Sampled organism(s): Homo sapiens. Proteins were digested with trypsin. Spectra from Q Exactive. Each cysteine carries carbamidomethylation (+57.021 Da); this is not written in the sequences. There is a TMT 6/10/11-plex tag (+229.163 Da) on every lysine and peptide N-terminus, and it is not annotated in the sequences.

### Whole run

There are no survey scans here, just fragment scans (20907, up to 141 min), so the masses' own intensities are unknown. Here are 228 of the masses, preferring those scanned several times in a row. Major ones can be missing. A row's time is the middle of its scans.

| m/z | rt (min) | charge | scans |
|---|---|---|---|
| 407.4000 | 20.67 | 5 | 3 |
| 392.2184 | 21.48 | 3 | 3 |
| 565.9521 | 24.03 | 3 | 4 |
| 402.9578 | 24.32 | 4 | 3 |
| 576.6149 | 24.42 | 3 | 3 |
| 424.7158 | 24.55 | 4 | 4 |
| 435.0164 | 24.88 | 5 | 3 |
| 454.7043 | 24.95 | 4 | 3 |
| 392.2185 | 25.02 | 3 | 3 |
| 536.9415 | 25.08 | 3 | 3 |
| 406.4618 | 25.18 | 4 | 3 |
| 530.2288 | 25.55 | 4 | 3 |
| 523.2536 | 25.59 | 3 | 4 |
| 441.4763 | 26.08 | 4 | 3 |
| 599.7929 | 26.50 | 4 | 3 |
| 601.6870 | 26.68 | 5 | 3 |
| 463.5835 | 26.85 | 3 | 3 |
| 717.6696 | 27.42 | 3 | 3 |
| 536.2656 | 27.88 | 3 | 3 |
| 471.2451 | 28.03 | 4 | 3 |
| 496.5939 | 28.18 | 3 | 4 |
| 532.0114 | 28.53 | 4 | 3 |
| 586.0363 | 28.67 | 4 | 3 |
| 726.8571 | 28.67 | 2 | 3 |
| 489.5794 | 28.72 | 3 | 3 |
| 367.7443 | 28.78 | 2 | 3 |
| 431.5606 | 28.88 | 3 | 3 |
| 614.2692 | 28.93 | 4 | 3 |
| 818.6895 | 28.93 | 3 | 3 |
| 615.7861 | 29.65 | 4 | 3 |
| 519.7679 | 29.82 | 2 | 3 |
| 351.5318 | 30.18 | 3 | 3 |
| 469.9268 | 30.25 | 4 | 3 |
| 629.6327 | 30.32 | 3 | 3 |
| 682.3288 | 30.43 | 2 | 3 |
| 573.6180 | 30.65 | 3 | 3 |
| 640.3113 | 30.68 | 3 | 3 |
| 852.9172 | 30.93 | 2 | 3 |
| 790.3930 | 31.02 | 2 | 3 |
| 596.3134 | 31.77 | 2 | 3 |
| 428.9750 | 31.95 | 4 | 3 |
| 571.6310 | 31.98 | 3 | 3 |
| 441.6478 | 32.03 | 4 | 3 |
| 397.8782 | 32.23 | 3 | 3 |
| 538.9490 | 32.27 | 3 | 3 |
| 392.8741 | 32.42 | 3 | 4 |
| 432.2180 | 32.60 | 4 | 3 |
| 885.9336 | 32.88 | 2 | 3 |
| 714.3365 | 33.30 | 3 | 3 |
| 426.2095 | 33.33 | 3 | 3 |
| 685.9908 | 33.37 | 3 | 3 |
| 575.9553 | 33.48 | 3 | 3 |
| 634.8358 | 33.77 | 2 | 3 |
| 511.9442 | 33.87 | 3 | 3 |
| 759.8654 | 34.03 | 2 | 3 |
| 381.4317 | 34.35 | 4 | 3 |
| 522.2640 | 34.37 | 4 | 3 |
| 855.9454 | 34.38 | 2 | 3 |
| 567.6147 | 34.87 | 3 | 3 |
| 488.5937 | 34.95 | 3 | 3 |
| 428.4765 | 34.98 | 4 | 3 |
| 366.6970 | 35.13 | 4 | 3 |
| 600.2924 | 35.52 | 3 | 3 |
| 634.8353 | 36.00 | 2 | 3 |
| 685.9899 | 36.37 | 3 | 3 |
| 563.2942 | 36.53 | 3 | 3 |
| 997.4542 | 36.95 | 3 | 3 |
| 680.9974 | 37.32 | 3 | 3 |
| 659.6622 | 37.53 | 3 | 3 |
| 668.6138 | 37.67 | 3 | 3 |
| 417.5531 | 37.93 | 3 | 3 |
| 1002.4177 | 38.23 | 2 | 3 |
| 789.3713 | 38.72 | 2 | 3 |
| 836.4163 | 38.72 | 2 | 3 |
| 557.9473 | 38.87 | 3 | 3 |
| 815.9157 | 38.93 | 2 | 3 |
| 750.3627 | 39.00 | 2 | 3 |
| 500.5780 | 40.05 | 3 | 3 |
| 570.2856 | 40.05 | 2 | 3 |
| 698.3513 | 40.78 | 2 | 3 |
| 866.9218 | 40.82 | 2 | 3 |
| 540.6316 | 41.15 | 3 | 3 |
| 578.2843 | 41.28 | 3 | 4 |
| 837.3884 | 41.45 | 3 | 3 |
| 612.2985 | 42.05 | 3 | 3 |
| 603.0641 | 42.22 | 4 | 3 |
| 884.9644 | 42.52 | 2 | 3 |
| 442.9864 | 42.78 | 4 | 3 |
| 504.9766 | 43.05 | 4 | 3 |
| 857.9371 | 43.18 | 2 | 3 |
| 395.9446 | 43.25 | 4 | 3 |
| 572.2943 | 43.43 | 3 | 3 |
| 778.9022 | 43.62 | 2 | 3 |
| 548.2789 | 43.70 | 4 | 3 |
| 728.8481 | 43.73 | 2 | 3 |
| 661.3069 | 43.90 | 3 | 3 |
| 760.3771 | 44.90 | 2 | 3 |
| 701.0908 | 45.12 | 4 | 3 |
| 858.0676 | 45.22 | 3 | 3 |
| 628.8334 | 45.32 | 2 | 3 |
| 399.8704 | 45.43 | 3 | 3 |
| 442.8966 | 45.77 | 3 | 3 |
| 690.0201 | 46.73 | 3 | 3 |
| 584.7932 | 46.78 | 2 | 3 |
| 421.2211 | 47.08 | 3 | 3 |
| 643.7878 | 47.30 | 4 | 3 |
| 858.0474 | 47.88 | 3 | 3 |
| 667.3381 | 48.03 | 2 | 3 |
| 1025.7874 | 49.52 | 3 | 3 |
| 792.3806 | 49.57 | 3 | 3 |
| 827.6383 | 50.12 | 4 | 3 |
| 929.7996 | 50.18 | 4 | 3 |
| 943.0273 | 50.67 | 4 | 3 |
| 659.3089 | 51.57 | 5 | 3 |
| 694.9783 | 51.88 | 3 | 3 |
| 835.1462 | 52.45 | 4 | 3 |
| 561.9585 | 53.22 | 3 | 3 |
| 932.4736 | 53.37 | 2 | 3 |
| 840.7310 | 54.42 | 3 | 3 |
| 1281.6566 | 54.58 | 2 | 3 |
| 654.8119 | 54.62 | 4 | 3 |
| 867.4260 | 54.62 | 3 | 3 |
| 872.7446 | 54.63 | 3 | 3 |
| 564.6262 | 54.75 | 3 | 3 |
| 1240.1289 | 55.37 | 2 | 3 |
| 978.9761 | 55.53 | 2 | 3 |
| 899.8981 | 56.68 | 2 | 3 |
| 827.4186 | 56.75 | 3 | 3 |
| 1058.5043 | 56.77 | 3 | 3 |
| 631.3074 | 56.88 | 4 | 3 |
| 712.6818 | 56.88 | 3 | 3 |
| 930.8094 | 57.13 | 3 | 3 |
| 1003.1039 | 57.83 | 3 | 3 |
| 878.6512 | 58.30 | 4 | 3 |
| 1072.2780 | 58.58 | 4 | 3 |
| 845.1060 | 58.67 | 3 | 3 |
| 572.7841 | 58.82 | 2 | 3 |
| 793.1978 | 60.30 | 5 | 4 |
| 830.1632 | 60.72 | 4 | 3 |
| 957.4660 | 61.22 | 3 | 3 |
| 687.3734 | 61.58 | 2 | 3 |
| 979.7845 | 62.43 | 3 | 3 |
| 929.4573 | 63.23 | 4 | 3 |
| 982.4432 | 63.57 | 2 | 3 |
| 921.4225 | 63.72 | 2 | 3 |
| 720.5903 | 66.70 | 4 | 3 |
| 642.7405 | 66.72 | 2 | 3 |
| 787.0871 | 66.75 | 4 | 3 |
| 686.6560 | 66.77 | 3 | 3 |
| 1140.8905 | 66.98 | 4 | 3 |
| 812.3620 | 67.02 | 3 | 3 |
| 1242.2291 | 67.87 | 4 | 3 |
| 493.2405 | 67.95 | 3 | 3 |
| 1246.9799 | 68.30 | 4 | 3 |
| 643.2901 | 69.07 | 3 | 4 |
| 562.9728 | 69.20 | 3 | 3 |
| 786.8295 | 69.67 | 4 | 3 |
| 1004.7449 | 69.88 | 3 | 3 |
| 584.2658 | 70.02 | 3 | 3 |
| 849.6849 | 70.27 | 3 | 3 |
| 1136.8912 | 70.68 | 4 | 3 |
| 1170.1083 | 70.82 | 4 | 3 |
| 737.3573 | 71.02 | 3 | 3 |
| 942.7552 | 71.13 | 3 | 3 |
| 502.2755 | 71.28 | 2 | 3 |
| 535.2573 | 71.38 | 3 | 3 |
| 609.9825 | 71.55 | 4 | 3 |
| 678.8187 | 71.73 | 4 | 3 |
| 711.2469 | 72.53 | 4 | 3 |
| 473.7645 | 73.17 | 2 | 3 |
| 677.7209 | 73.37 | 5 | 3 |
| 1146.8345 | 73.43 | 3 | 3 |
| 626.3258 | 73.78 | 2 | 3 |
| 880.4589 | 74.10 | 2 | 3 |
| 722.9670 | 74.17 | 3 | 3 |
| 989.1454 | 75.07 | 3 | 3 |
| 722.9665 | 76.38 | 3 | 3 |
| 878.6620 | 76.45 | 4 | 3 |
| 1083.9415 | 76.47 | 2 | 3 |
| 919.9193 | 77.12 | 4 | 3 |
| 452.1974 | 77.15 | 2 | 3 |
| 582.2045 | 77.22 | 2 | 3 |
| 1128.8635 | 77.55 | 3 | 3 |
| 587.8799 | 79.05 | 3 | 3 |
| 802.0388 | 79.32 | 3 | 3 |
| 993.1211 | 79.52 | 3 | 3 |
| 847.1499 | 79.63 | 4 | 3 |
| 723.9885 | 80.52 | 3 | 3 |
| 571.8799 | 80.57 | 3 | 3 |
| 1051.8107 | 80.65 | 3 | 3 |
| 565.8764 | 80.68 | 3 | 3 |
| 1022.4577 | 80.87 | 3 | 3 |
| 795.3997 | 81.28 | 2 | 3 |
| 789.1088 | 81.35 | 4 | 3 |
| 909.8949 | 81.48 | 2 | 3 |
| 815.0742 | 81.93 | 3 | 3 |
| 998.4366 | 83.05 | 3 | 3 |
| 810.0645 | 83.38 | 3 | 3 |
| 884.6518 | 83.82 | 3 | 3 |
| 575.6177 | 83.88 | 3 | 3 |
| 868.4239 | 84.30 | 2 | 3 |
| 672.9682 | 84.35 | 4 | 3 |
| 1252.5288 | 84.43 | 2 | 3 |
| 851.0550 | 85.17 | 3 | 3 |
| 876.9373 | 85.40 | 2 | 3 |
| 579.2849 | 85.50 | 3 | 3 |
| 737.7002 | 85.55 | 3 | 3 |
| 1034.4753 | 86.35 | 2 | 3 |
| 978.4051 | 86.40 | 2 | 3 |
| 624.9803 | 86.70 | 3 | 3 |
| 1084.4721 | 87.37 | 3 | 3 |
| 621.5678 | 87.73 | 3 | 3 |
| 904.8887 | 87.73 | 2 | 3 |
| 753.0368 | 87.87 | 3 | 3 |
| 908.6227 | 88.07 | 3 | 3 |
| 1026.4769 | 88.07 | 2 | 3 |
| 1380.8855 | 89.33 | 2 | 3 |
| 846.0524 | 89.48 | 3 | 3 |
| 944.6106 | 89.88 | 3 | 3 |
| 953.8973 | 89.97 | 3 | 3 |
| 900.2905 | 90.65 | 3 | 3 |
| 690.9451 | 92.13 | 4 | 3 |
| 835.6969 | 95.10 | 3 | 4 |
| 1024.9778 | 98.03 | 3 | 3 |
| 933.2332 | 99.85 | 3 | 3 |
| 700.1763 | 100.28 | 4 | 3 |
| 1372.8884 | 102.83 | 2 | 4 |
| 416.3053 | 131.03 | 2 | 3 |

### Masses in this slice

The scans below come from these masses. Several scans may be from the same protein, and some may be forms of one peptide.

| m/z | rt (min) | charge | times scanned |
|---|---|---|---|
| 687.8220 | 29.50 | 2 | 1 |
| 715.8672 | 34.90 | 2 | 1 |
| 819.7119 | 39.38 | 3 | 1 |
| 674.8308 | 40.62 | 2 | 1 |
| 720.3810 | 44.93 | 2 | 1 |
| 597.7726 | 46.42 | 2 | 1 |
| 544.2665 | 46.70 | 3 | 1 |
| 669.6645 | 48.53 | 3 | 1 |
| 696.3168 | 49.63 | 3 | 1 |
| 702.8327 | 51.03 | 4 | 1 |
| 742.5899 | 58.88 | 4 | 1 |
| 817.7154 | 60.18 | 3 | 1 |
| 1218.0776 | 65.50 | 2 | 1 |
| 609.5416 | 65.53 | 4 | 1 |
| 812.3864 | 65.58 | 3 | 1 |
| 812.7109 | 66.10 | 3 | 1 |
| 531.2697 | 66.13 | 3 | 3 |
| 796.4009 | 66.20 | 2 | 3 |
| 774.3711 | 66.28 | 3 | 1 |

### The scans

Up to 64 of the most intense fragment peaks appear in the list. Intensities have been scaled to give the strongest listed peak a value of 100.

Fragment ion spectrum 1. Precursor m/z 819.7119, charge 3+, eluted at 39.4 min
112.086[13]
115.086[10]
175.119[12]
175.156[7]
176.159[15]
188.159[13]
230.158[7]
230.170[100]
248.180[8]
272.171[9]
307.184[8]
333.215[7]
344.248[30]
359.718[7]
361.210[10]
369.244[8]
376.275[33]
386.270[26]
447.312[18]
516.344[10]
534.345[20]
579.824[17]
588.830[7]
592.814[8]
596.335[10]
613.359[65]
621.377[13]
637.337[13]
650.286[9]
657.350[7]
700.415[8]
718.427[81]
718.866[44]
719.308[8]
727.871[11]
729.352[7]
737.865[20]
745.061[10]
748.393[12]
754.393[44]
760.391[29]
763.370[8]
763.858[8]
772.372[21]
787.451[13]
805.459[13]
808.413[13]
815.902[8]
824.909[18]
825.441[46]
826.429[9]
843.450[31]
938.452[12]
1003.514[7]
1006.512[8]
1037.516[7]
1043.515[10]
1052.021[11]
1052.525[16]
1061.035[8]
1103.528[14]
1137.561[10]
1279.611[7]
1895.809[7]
Identified fragments: 376.275: y1, 447.312: y2, 534.345: y3, 621.377: y4, 718.427: y5, 359.718: y5 2+, 386.270: b1, 843.450: b6, 1006.512: b7, 700.415: y5-H2O, 787.451: y6-H3PO4, 613.359: b4-H2O, 307.184: b4-H2O 2+, 825.441: b6-H2O, 826.429: b6-NH3, 1103.528: b8-NH3, 737.865: b11-H3PO4 2+, 516.344: a3, 112.086: imm(R-NH3), 230.170: intact tag
Leading candidate: RSASPDYNRT[+79.9663]N[+0.9840]S[+79.9663]PSSAK
Estimated confidence: 0.85
Close rivals: -

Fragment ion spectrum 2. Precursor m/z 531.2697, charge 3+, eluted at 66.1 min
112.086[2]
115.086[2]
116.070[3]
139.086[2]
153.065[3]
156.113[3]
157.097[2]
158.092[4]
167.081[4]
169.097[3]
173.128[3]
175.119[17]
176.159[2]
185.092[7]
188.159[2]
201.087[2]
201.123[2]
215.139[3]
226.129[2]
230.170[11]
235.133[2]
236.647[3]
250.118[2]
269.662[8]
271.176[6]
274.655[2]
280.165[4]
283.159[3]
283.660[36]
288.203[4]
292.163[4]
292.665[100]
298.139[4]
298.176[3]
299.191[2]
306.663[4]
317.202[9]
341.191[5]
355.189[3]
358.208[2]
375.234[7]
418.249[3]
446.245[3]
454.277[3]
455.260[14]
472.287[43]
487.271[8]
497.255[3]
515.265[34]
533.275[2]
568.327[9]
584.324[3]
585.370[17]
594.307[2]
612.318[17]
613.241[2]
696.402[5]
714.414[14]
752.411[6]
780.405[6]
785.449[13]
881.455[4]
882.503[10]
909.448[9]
Identified fragments: 175.119: y1, 288.203: y2, 375.234: y3, 472.287: y4, 236.647: y4 2+, 585.370: y5, 714.414: y6, 785.449: y7, 882.503: y8, 317.202: b1, 446.245: b2, 613.241: b3, 158.092: y1-NH3, 271.176: y2-NH3, 358.208: y3-NH3, 454.277: y4-H2O, 455.260: y4-NH3, 696.402: y6-H2O, 515.265: b3-H3PO4, 612.318: b4-H3PO4, 780.405: b6-H3PO4, 909.448: b7-H3PO4, 418.249: a2, 157.097: PS-CO internal, 167.081: PS-H2O internal, 169.097: PA internal, 173.128: SL-CO internal, 185.092: PS internal, 201.087: AE internal, 201.123: SL internal, 280.165: LPS-H2O internal, 298.139: PAE internal, 298.176: LPS internal, 112.086: imm(R-NH3), 230.170: intact tag
Leading candidate: SES[+79.9663]PPAELPSLR
Estimated confidence: 0.99
Close rivals: -

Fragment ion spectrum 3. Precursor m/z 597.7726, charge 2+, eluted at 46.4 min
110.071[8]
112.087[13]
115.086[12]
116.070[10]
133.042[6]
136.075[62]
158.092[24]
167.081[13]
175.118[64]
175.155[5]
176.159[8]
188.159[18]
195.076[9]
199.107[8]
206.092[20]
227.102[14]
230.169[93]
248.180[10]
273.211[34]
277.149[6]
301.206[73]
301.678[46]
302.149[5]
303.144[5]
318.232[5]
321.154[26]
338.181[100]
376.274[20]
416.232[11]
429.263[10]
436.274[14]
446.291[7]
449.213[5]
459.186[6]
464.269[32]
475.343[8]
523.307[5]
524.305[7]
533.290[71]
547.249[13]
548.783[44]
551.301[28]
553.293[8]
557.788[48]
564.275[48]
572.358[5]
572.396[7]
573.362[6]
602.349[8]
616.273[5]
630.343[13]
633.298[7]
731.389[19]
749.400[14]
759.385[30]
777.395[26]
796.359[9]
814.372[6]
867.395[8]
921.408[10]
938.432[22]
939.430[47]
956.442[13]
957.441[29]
Identified fragments: 175.118: y1, 338.181: y2, 564.275: y4, 301.206: b1, 464.269: b2, 158.092: y1-NH3, 321.154: y2-NH3, 449.213: y3-H2O, 547.249: y4-NH3, 633.298: y5-H3PO4, 796.359: y6-H3PO4, 533.290: b3-H3PO4, 630.343: b4-H3PO4, 759.385: b5-H3PO4, 273.211: a1, 436.274: a2, 548.783: precursor-H3PO4 2+, 199.107: PE-CO internal, 227.102: PE internal, 112.087: imm(R-NH3), 136.075: imm(Y), 230.169: intact tag
Leading candidate: AYS[+79.9663]PEYR
Estimated confidence: 0.99
Close rivals: -

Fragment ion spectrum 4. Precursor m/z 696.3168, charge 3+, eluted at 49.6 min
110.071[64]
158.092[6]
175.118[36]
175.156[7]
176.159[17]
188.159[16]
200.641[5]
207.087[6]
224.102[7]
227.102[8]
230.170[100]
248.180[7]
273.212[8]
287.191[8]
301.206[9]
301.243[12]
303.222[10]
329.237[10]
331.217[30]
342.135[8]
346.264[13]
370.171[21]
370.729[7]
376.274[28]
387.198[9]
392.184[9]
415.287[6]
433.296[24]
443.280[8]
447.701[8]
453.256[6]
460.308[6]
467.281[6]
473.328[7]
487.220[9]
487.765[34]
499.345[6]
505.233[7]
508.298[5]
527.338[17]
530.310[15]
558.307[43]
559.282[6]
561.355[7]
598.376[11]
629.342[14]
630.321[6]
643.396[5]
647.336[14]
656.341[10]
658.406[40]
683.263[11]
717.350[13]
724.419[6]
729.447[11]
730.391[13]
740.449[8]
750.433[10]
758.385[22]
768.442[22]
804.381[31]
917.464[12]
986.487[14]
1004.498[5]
Identified fragments: 175.118: y1, 387.198: y3, 559.282: y5, 630.321: y6, 717.350: y7, 804.381: y8, 917.464: y9, 331.217: b1, 527.338: b3, 598.376: b4, 158.092: y1-NH3, 370.171: y3-NH3, 986.487: y10-H3PO4, 768.442: b6-H3PO4, 453.256: b7-H3PO4 2+, 303.222: a1, 499.345: a3, 110.071: imm(H), 230.170: intact tag
Leading candidate: TPVAS[+79.9663]THS[+79.9663]ISSAATPDR
Estimated confidence: 0.60
Close rivals: TPVAST[+79.9663]HS[+79.9663]ISSAATPDR - 0.40
The site of the modification is ambiguous.

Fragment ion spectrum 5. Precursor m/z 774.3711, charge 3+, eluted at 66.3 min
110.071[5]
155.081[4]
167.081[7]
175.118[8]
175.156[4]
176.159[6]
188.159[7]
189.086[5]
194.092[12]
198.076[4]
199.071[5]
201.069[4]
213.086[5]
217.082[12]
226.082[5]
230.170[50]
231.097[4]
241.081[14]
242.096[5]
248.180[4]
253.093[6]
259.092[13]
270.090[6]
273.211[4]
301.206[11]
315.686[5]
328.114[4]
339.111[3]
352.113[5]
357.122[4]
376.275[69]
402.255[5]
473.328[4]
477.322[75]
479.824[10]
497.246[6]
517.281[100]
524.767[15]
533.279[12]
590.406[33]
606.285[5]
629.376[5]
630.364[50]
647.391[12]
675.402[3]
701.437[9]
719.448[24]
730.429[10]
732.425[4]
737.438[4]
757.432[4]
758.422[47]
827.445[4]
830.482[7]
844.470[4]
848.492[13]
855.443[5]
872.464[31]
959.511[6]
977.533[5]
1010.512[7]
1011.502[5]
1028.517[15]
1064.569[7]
Identified fragments: 376.275: y1, 477.322: y2, 590.406: y3, 719.448: y4, 848.492: y5, 977.533: y6, 1064.569: y7, 301.206: b1, 402.255: b2, 517.281: b3, 630.364: b4, 758.422: b5, 872.464: b6, 701.437: y4-H2O, 830.482: y5-H2O, 855.443: b6-NH3, 1028.517: b8-H3PO4, 273.211: a1, 730.429: a5, 844.470: a6, 189.086: TD-CO internal, 199.071: TD-H2O internal, 217.082: TD internal, 231.097: EE-CO internal, 241.081: EE-H2O internal, 259.092: EE internal, 230.170: intact tag
Leading candidate: ATDLQNSS[+79.9663]MSEEELTK
Estimated confidence: 0.65
Close rivals: ATDLQNS[+79.9663]SMSEEELTK - 0.35
The site of the modification is ambiguous.

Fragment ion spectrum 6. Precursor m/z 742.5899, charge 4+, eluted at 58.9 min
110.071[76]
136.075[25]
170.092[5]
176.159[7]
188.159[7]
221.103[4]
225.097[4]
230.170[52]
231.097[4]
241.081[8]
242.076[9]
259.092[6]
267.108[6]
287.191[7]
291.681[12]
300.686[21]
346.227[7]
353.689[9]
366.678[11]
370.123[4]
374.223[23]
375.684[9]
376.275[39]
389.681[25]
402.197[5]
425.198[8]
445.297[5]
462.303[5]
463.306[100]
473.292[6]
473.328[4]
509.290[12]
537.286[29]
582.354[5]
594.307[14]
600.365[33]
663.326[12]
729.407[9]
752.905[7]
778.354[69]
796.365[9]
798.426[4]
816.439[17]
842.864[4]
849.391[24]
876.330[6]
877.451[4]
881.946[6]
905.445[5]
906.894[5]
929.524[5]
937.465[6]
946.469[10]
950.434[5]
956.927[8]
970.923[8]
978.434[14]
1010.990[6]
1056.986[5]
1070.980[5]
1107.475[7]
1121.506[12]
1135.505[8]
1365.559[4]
Identified fragments: 376.275: y1, 463.306: y2, 600.365: y3, 300.686: y3 2+, 729.407: y4, 816.439: y5, 929.524: y6, 752.905: y10 2+, 881.946: y12 2+, 946.469: y13 2+, 1010.990: y14 2+, 287.191: b1, 374.223: b2, 537.286: b3, 594.307: b4, 876.330: b6, 445.297: y2-H2O, 582.354: y3-H2O, 291.681: y3-H2O 2+, 798.426: y5-H2O, 937.465: y13-H2O 2+, 663.326: b5-H3PO4, 778.354: b6-H3PO4, 849.391: b7-H3PO4, 978.434: b8-H3PO4, 1107.475: b9-H3PO4, 1365.559: b11-H3PO4, 842.864: b13-H3PO4 2+, 906.894: b14-H3PO4 2+, 970.923: b15-H3PO4 2+, 1070.980: b17-H3PO4 2+, 1135.505: b18-H3PO4 2+, 346.227: a2, 509.290: a3, 225.097: HS internal, 231.097: EE-CO internal, 241.081: EE-H2O internal, 259.092: EE internal, 267.108: EH internal, 110.071: imm(H), 136.075: imm(Y), 230.170: intact tag
Leading candidate: GSYGS[+79.9663]DAEEEEYRQQLSEHSK
Estimated confidence: 0.99
Close rivals: -

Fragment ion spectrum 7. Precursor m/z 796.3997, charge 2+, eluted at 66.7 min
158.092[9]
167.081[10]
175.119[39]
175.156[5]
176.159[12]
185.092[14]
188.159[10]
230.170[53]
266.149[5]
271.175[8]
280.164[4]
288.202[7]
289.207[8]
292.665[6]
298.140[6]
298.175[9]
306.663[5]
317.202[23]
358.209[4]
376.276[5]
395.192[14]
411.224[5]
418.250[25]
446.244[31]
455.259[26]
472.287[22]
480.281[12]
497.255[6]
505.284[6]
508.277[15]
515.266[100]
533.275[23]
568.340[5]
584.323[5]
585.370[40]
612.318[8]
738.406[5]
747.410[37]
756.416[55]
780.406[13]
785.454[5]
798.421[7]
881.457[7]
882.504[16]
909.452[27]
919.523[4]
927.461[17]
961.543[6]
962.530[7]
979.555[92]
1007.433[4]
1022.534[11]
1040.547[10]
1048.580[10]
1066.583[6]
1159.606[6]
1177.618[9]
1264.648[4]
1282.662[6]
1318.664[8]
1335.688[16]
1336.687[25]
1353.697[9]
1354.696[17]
The same neutral mass as scan 2, at another charge. The peaks in common include that scan's b1, b2, y1, y2, y4, y5, y7 and y8.
Identified fragments: 175.119: y1, 288.202: y2, 472.287: y4, 585.370: y5, 785.454: y7, 882.504: y8, 979.555: y9, 317.202: b1, 446.244: b2, 1007.433: b7, 158.092: y1-NH3, 271.175: y2-NH3, 358.209: y3-NH3, 455.259: y4-NH3, 568.340: y5-NH3, 961.543: y9-H2O, 962.530: y9-NH3, 1048.580: y10-H3PO4, 1177.618: y11-H3PO4, 515.266: b3-H3PO4, 612.318: b4-H3PO4, 780.406: b6-H3PO4, 909.452: b7-H3PO4, 1022.534: b8-H3PO4, 289.207: a1, 418.250: a2, 747.410: precursor-H3PO4 2+, 167.081: PS-H2O internal, 185.092: PS internal, 266.149: PPA internal, 280.164: LPS-H2O internal, 298.140: PAE internal, 298.175: LPS internal, 395.192: PPAE internal, 411.224: PAEL internal, 508.277: PPAEL internal, 230.170: intact tag
Leading candidate: SES[+79.9663]PPAELPSLR
Estimated confidence: 0.99
Close rivals: -

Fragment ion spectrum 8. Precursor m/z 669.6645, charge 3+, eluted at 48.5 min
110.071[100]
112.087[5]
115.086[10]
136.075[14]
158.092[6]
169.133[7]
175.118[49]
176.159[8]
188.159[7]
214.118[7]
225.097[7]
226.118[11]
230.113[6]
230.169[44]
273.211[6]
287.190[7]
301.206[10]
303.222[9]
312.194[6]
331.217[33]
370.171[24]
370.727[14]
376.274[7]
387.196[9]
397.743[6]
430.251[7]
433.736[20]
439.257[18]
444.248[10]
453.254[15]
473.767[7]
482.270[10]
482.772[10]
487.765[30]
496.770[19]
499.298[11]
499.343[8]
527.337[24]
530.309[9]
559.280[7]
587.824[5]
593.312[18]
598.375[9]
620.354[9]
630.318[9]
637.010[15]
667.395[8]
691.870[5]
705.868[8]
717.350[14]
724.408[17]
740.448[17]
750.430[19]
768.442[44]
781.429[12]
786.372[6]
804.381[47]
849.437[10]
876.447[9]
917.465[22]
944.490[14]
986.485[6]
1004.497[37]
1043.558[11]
Identified fragments: 175.118: y1, 387.196: y3, 559.280: y5, 630.318: y6, 717.350: y7, 804.381: y8, 917.465: y9, 1004.497: y10, 331.217: b1, 527.337: b3, 598.375: b4, 158.092: y1-NH3, 370.171: y3-NH3, 786.372: y8-H2O, 986.485: y10-H2O, 667.395: b5-H3PO4, 768.442: b6-H3PO4, 453.254: b7-H3PO4 2+, 496.770: b8-H3PO4 2+, 303.222: a1, 499.343: a3, 225.097: HS internal, 230.113: SAA internal, 110.071: imm(H), 112.087: imm(R-NH3), 230.169: intact tag
Leading candidate: TPVAS[+79.9663]THSISSAATPDR
Estimated confidence: 0.75
Close rivals: TPVAST[+79.9663]HSISSAATPDR - 0.20
The site of the modification is ambiguous.

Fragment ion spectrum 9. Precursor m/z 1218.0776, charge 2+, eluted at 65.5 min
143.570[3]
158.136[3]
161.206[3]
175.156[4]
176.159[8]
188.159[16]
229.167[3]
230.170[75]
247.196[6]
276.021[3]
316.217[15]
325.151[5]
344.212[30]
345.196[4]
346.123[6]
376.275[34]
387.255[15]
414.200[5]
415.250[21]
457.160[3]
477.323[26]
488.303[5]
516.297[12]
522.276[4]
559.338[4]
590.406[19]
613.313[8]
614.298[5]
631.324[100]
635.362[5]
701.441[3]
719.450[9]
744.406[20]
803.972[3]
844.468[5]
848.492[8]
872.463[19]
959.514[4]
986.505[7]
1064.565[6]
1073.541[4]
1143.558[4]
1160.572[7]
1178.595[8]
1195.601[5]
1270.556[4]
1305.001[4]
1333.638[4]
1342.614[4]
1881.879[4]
Identified fragments: 376.275: y1, 477.323: y2, 590.406: y3, 719.450: y4, 848.492: y5, 1064.565: y7, 1195.601: y8, 344.212: b1, 415.250: b2, 516.297: b3, 631.324: b4, 744.406: b5, 872.463: b6, 986.505: b7, 1073.541: b8, 701.441: y4-H2O, 959.514: y6-H2O, 613.313: b4-H2O, 614.298: b4-NH3, 316.217: a1, 387.255: a2, 488.303: a3, 844.468: a6, 346.123: SEE internal, 230.170: intact tag
Leading candidate: NATDLQNSS[+79.9663]MSEEELTK
Estimated confidence: 0.85
Close rivals: NATDLQNSSMS[+79.9663]EEELTK - 0.05; NATDLQNS[+79.9663]SMSEEELTK - 0.05
The site of the modification is ambiguous.

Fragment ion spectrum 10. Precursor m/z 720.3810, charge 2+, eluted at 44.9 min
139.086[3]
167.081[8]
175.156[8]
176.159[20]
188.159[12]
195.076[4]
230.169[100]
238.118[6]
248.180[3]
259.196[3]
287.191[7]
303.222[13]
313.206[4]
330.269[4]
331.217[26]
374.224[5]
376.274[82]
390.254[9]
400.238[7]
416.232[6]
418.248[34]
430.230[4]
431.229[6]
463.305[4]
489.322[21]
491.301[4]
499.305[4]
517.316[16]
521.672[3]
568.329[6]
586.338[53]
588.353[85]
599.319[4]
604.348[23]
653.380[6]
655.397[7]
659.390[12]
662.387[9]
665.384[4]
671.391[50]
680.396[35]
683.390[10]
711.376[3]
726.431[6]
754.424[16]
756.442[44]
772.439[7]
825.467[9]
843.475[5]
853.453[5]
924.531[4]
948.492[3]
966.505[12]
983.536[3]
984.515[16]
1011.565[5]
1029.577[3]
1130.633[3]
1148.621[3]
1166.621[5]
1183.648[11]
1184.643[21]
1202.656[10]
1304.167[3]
Identified fragments: 376.274: y1, 491.301: y2, 588.353: y3, 659.390: y4, 756.442: y5, 331.217: b1, 418.248: b2, 517.316: b3, 825.467: y6-H3PO4, 924.531: y7-H3PO4, 1011.565: y8-H3PO4, 400.238: b2-H2O, 499.305: b3-H2O, 586.338: b4-H3PO4, 683.390: b5-H3PO4, 754.424: b6-H3PO4, 966.505: b8-H3PO4, 303.222: a1, 390.254: a2, 489.322: a3, 671.391: precursor-H3PO4 2+, 711.376: precursor-H2O 2+, 230.169: intact tag
Leading candidate: TSVS[+79.9663]PAPDK
Estimated confidence: 0.99
Close rivals: -

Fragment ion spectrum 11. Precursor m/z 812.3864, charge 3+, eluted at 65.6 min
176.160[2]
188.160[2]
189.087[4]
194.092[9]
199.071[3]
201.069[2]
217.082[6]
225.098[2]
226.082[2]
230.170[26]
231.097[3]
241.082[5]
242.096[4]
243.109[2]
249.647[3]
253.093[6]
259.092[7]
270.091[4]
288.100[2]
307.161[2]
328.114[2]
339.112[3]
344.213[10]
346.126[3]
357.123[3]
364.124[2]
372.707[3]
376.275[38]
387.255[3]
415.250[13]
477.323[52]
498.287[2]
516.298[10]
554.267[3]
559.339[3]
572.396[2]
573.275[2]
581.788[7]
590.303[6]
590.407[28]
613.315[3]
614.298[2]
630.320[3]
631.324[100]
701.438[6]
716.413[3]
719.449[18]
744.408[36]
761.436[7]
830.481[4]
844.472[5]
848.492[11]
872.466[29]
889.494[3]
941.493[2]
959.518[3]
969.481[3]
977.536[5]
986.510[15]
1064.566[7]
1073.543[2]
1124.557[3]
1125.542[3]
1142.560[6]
Same neutral mass as scan 9, at another charge and at about the same time. Shared peaks include scan 9's b7, b8, y1, y2, y3, y4, y5 and y7.
Identified fragments: 376.275: y1, 477.323: y2, 590.407: y3, 719.449: y4, 848.492: y5, 977.536: y6, 1064.566: y7, 344.213: b1, 415.250: b2, 516.298: b3, 631.324: b4, 744.408: b5, 872.466: b6, 986.510: b7, 1073.543: b8, 572.396: y3-H2O, 701.438: y4-H2O, 830.481: y5-H2O, 959.518: y6-H2O, 498.287: b3-H2O, 613.315: b4-H2O, 614.298: b4-NH3, 969.481: b7-NH3, 1142.560: b9-H3PO4, 387.255: a2, 716.413: a5, 844.472: a6, 189.087: TD-CO internal, 199.071: TD-H2O internal, 217.082: TD internal, 231.097: EE-CO internal, 241.082: EE-H2O internal, 243.109: QN internal, 259.092: EE internal, 328.114: SEE-H2O internal, 346.126: SEE internal, 230.170: intact tag
Leading candidate: NATDLQNSS[+79.9663]MSEEELTK
Estimated confidence: 0.90
Close rivals: NATDLQNS[+79.9663]SMSEEELTK - 0.05
The site of the modification is ambiguous.

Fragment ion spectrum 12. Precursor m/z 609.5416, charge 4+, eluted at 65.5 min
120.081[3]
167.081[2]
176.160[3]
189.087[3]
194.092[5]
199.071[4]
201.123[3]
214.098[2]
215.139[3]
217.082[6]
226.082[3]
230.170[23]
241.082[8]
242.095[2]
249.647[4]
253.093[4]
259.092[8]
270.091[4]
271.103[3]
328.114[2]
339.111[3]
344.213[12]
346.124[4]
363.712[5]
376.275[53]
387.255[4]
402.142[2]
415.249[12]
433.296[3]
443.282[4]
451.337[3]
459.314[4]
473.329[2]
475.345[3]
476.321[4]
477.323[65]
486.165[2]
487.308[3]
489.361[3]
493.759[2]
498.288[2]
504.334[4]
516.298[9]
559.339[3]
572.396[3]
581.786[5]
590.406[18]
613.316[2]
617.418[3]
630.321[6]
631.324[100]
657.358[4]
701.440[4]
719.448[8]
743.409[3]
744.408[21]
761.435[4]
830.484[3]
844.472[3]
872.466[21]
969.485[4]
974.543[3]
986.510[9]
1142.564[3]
Identified fragments: 376.275: y1, 477.323: y2, 590.406: y3, 719.448: y4, 344.213: b1, 415.249: b2, 516.298: b3, 631.324: b4, 744.408: b5, 872.466: b6, 986.510: b7, 459.314: y2-H2O, 572.396: y3-H2O, 701.440: y4-H2O, 830.484: y5-H2O, 498.288: b3-H2O, 613.316: b4-H2O, 969.485: b7-NH3, 1142.564: b9-H3PO4, 387.255: a2, 844.472: a6, 189.087: TD-CO internal, 199.071: TD-H2O internal, 215.139: LT internal, 217.082: TD internal, 241.082: EE-H2O internal, 259.092: EE internal, 328.114: SEE-H2O internal, 346.124: SEE internal, 230.170: intact tag
Leading candidate: NATDLQNSS[+79.9663]MSEEELTK
Estimated confidence: 0.45
Close rivals: NATDLQNSSMS[+79.9663]EEELTK - 0.25; NATDLQNS[+79.9663]SMSEEELTK - 0.25
The site of the modification is ambiguous.

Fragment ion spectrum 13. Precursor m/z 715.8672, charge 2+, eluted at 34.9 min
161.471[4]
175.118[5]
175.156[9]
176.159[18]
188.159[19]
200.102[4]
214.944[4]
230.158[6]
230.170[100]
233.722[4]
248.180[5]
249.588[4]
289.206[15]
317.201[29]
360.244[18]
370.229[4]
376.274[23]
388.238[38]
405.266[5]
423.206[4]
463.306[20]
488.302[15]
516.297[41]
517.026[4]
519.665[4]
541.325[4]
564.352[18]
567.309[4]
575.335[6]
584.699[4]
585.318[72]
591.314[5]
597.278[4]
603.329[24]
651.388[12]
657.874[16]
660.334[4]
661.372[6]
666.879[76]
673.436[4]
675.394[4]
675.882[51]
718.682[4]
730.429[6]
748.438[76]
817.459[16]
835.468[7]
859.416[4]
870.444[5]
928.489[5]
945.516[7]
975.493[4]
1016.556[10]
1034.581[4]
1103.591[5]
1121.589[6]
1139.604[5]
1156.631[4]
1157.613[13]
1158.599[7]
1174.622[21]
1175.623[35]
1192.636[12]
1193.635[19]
Identified fragments: 376.274: y1, 463.306: y2, 564.352: y3, 651.388: y4, 748.438: y5, 317.201: b1, 388.238: b2, 516.297: b3, 730.429: y5-H2O, 817.459: y6-H3PO4, 945.516: y7-H3PO4, 1016.556: y8-H3PO4, 370.229: b2-H2O, 585.318: b4-H3PO4, 870.444: b7-H3PO4, 289.206: a1, 360.244: a2, 488.302: a3, 666.879: precursor-H3PO4 2+, 200.102: AQ internal, 230.170: intact tag
Leading candidate: SAQS[+79.9663]PSTSK
Estimated confidence: 0.98
Close rivals: -

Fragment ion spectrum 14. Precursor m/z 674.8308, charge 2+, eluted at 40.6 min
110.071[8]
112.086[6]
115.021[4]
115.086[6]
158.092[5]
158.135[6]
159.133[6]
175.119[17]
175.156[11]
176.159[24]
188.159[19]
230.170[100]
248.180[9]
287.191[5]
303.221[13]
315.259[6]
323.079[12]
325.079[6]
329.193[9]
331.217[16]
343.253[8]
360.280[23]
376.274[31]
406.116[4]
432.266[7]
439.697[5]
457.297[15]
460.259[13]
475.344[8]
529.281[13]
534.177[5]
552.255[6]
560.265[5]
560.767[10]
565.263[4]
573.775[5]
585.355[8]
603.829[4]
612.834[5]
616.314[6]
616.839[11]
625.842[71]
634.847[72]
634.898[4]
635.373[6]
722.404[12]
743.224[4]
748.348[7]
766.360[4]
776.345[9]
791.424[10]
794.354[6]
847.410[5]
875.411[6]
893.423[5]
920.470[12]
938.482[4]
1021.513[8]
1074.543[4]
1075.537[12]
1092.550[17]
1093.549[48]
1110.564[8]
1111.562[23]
Identified fragments: 376.274: y1, 475.344: y2, 635.373: y3, 722.404: y4, 331.217: b1, 460.259: b2, 791.424: y5-H3PO4, 920.470: y6-H3PO4, 529.281: b3-H3PO4, 616.314: b4-H3PO4, 776.345: b5-H3PO4, 875.411: b6-H3PO4, 303.221: a1, 432.266: a2, 625.842: precursor-H3PO4 2+, 230.170: intact tag
Leading candidate: TES[+79.9663]SCVK
Estimated confidence: 0.95
Close rivals: -

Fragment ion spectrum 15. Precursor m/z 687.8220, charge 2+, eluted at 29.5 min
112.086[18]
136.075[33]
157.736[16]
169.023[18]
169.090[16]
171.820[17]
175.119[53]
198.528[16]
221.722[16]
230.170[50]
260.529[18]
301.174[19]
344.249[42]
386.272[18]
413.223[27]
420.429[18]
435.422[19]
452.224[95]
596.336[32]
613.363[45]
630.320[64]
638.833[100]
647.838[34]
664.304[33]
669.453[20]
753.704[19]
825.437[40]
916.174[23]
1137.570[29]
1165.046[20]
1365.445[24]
Identified fragments: 175.119: y1, 452.224: y3, 664.304: y5, 386.272: b1, 613.363: b4-H3PO4, 825.437: b6-H3PO4, 413.223: b6-H3PO4 2+, 638.833: precursor-H3PO4 2+, 112.086: imm(R-NH3), 136.075: imm(Y), 230.170: intact tag
Leading candidate: RSAS[+79.9663]PDYNR
Estimated confidence: 0.90
Close rivals: RS[+79.9663]ASPDYNR - 0.05
The site of the modification is ambiguous.

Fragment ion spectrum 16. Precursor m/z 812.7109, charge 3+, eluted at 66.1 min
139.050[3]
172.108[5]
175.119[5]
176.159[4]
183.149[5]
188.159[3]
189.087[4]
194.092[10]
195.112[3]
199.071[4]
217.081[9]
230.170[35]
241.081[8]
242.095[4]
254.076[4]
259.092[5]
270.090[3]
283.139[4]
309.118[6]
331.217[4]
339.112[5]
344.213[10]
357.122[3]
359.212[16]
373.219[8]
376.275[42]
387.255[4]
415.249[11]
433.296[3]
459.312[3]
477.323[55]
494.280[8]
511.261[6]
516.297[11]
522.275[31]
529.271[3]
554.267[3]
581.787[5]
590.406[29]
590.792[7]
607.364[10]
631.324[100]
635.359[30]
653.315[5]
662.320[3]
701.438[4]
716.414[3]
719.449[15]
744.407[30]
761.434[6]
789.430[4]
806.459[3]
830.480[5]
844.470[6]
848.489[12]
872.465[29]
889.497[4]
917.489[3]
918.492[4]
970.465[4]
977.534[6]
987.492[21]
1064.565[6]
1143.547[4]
Against scan 9, this peptide measures about 0.97 Da heavier. Recurring here: scan 9's b5, b6, y1, y2, y3, y4, y5 and y7. Shifted by that mass: scan 9's b7 to 987.492.
Identified fragments: 376.275: y1, 477.323: y2, 590.406: y3, 719.449: y4, 848.489: y5, 977.534: y6, 1064.565: y7, 344.213: b1, 415.249: b2, 516.297: b3, 631.324: b4, 744.407: b5, 872.465: b6, 987.492: b7, 459.312: y2-H2O, 701.438: y4-H2O, 830.480: y5-H2O, 970.465: b7-NH3, 1143.547: b9-H3PO4, 387.255: a2, 716.414: a5, 844.470: a6, 189.087: TD-CO internal, 199.071: TD-H2O internal, 217.081: TD internal, 241.081: EE-H2O internal, 259.092: EE internal, 230.170: intact tag
Leading candidate: NATDLQN[+0.9840]S[+79.9663]SMSEEELTK
Estimated confidence: 0.90
Close rivals: -

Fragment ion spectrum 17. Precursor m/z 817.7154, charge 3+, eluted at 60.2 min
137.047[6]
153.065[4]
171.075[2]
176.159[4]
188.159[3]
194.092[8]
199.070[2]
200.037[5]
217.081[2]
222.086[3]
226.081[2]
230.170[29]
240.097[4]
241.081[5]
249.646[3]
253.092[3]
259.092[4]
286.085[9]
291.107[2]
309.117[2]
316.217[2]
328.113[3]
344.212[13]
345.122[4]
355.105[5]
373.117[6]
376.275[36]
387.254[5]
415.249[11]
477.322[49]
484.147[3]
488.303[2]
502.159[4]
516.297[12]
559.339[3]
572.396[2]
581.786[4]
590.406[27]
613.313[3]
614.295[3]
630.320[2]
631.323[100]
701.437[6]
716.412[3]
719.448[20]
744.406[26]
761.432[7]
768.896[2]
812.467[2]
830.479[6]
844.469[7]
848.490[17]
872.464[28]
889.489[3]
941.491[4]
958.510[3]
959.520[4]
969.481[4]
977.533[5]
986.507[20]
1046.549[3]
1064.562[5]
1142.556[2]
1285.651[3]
Compared with scan 9, this peptide measures about 15.98 Da heavier. Recurring here: scan 9's b6, b7, y1, y2, y3, y4, y5 and y7.
Identified fragments: 376.275: y1, 477.322: y2, 590.406: y3, 719.448: y4, 848.490: y5, 977.533: y6, 1064.562: y7, 344.212: b1, 415.249: b2, 516.297: b3, 631.323: b4, 744.406: b5, 872.464: b6, 986.507: b7, 572.396: y3-H2O, 701.437: y4-H2O, 830.479: y5-H2O, 959.520: y6-H2O, 1046.549: y7-H2O, 613.313: b4-H2O, 614.295: b4-NH3, 969.481: b7-NH3, 1142.556: b9-H3PO4, 316.217: a1, 387.254: a2, 488.303: a3, 716.412: a5, 844.469: a6, 958.510: a7, 199.070: TD-H2O internal, 217.081: TD internal, 241.081: EE-H2O internal, 259.092: EE internal, 230.170: intact tag
Leading candidate: NATDLQNSS[+79.9663]M[+15.9949]SEEELTK
Estimated confidence: 0.60
Close rivals: NATDLQNS[+79.9663]SM[+15.9949]SEEELTK - 0.35
The site of the modification is ambiguous.

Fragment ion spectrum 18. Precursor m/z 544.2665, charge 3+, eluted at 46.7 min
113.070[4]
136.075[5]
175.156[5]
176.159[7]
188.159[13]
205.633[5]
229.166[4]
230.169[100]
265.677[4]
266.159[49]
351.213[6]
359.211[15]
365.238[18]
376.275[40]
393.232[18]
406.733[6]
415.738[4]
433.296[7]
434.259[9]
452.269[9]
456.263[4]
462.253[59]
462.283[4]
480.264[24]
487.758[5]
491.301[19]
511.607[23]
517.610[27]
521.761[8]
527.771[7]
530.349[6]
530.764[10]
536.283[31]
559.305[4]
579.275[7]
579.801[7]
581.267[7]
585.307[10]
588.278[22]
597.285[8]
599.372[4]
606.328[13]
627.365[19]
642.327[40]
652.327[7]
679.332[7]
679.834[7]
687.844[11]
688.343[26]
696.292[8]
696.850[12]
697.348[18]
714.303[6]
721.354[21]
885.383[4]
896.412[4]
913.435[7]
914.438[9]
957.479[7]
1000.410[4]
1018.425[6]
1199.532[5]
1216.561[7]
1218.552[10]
Identified fragments: 376.275: y1, 491.301: y2, 606.328: y3, 721.354: y4, 487.758: y6 2+, 536.283: y7 2+, 393.232: b1, 957.479: y6-NH3, 527.771: y7-NH3 2+, 462.253: b2-H3PO4, 559.305: b3-H3PO4, 406.733: b5-H3PO4 2+, 521.761: b7-H3PO4 2+, 579.275: b8-H3PO4 2+, 365.238: a1, 511.607: precursor-H3PO4 3+, 351.213: PPR internal, 581.267: PPRDD internal, 696.292: PPRDDD internal, 136.075: imm(Y), 230.169: intact tag
Leading candidate: YS[+79.9663]PPRDDDK
Estimated confidence: 0.99
Close rivals: -

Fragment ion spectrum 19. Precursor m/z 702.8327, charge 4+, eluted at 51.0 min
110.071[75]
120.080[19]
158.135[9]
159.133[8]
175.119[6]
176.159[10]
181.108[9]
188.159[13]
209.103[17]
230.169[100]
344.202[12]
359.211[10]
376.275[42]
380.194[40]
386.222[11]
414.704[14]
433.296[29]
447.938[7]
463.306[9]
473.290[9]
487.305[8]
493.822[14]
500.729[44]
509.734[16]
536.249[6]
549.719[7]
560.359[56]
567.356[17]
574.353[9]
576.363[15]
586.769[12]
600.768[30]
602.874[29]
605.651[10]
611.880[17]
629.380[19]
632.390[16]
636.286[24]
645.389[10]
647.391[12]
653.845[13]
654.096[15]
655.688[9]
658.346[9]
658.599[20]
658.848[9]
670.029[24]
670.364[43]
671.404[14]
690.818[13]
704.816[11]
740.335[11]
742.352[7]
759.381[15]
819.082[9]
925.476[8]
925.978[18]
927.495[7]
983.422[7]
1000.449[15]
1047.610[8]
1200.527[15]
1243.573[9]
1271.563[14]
Identified fragments: 376.275: y1, 463.306: y2, 560.359: y3, 359.211: b1, 759.381: b4, 380.194: b4 2+, 549.719: b7 2+, 629.380: y4-H3PO4, 493.822: y5-H3PO4 2+, 567.356: y6-H3PO4 2+, 602.874: y7-H3PO4 2+, 671.404: y8-H3PO4 2+, 742.352: b4-NH3, 414.704: b5-H3PO4 2+, 1000.449: b7-H3PO4, 500.729: b7-H3PO4 2+, 536.249: b8-H3PO4 2+, 1200.527: b9-H3PO4, 600.768: b9-H3PO4 2+, 1271.563: b10-H3PO4, 636.286: b10-H3PO4 2+, 704.816: b11-H3PO4 2+, 740.335: b12-H3PO4 2+, 181.108: AH-CO internal, 209.103: AH internal, 110.071: imm(H), 120.080: imm(F), 230.169: intact tag
Leading candidate: EREDS[+79.9663]GDAEAHAFKS[+79.9663]PSK
Estimated confidence: 0.99
Close rivals: -

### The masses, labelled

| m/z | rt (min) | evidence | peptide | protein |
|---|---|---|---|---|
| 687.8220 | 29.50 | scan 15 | RSAS[+79.9663]PDYNR (site uncertain) | TRIP12 |
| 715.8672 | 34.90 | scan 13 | SAQS[+79.9663]PSTSK | TRIP12 |
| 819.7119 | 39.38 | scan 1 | RSASPDYNRT[+79.9663]N[+0.9840]S[+79.9663]PSSAK | TRIP12 |
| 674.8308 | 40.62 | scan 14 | TES[+79.9663]SCVK | TRIP12 |
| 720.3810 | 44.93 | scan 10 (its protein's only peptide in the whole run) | TSVS[+79.9663]PAPDK | ZNF217 (rests on one peptide) |
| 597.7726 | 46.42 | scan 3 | AYS[+79.9663]PEYR | TJP2 |
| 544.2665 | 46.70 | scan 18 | YS[+79.9663]PPRDDDK | TRIP12 |
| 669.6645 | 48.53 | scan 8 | TPVAS[+79.9663]THSISSAATPDR (site uncertain) | MARK3 |
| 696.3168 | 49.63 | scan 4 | TPVAS[+79.9663]THS[+79.9663]ISSAATPDR (site uncertain) | MARK3 |
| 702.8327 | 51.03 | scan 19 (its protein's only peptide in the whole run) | EREDS[+79.9663]GDAEAHAFKS[+79.9663]PSK | BRD7 (rests on one peptide) |
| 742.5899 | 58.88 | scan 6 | GSYGS[+79.9663]DAEEEEYRQQLSEHSK | TJP2 |
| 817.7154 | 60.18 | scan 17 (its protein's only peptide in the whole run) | NATDLQNSS[+79.9663]M[+15.9949]SEEELTK (site uncertain) | PEX19 (rests on one peptide) |
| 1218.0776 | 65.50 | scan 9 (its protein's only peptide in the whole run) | NATDLQNSS[+79.9663]MSEEELTK (site uncertain) | PEX19 (rests on one peptide) |
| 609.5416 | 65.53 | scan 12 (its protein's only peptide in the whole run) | NATDLQNSS[+79.9663]MSEEELTK (site uncertain) | PEX19 (rests on one peptide) |
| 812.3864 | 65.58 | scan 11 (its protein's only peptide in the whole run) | NATDLQNSS[+79.9663]MSEEELTK (site uncertain) | PEX19 (rests on one peptide) |
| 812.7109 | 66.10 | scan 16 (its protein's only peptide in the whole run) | NATDLQN[+0.9840]S[+79.9663]SMSEEELTK | PEX19 (rests on one peptide) |
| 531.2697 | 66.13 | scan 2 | SES[+79.9663]PPAELPSLR | TRIP12 |
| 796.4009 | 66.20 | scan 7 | SES[+79.9663]PPAELPSLR | TRIP12 |
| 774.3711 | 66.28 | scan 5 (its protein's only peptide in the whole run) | ATDLQNSS[+79.9663]MSEEELTK (site uncertain) | PEX19 (rests on one peptide) |

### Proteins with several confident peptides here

- Scans 1, 2, 7, 13, 14, 15 and 18: 6 peptides of E3 ubiquitin-protein ligase TRIP12 (TRIP12, Q14669). These scans cover residues 74-90, 124-132, 152-158, 310-321 and 1015-1023 of its 1992 residues.
- Scans 3 and 6: 2 peptides of Tight junction protein 2 (TJP2, Q9UDY2). These scans cover residues 264-270 and 1155-1175 of its 1190 residues.
- Scans 5, 9, 11, 12, 16 and 17: 2 peptides of Peroxisomal biogenesis factor 19 (PEX19, P40855). These scans cover residues 139-155 of its 299 residues.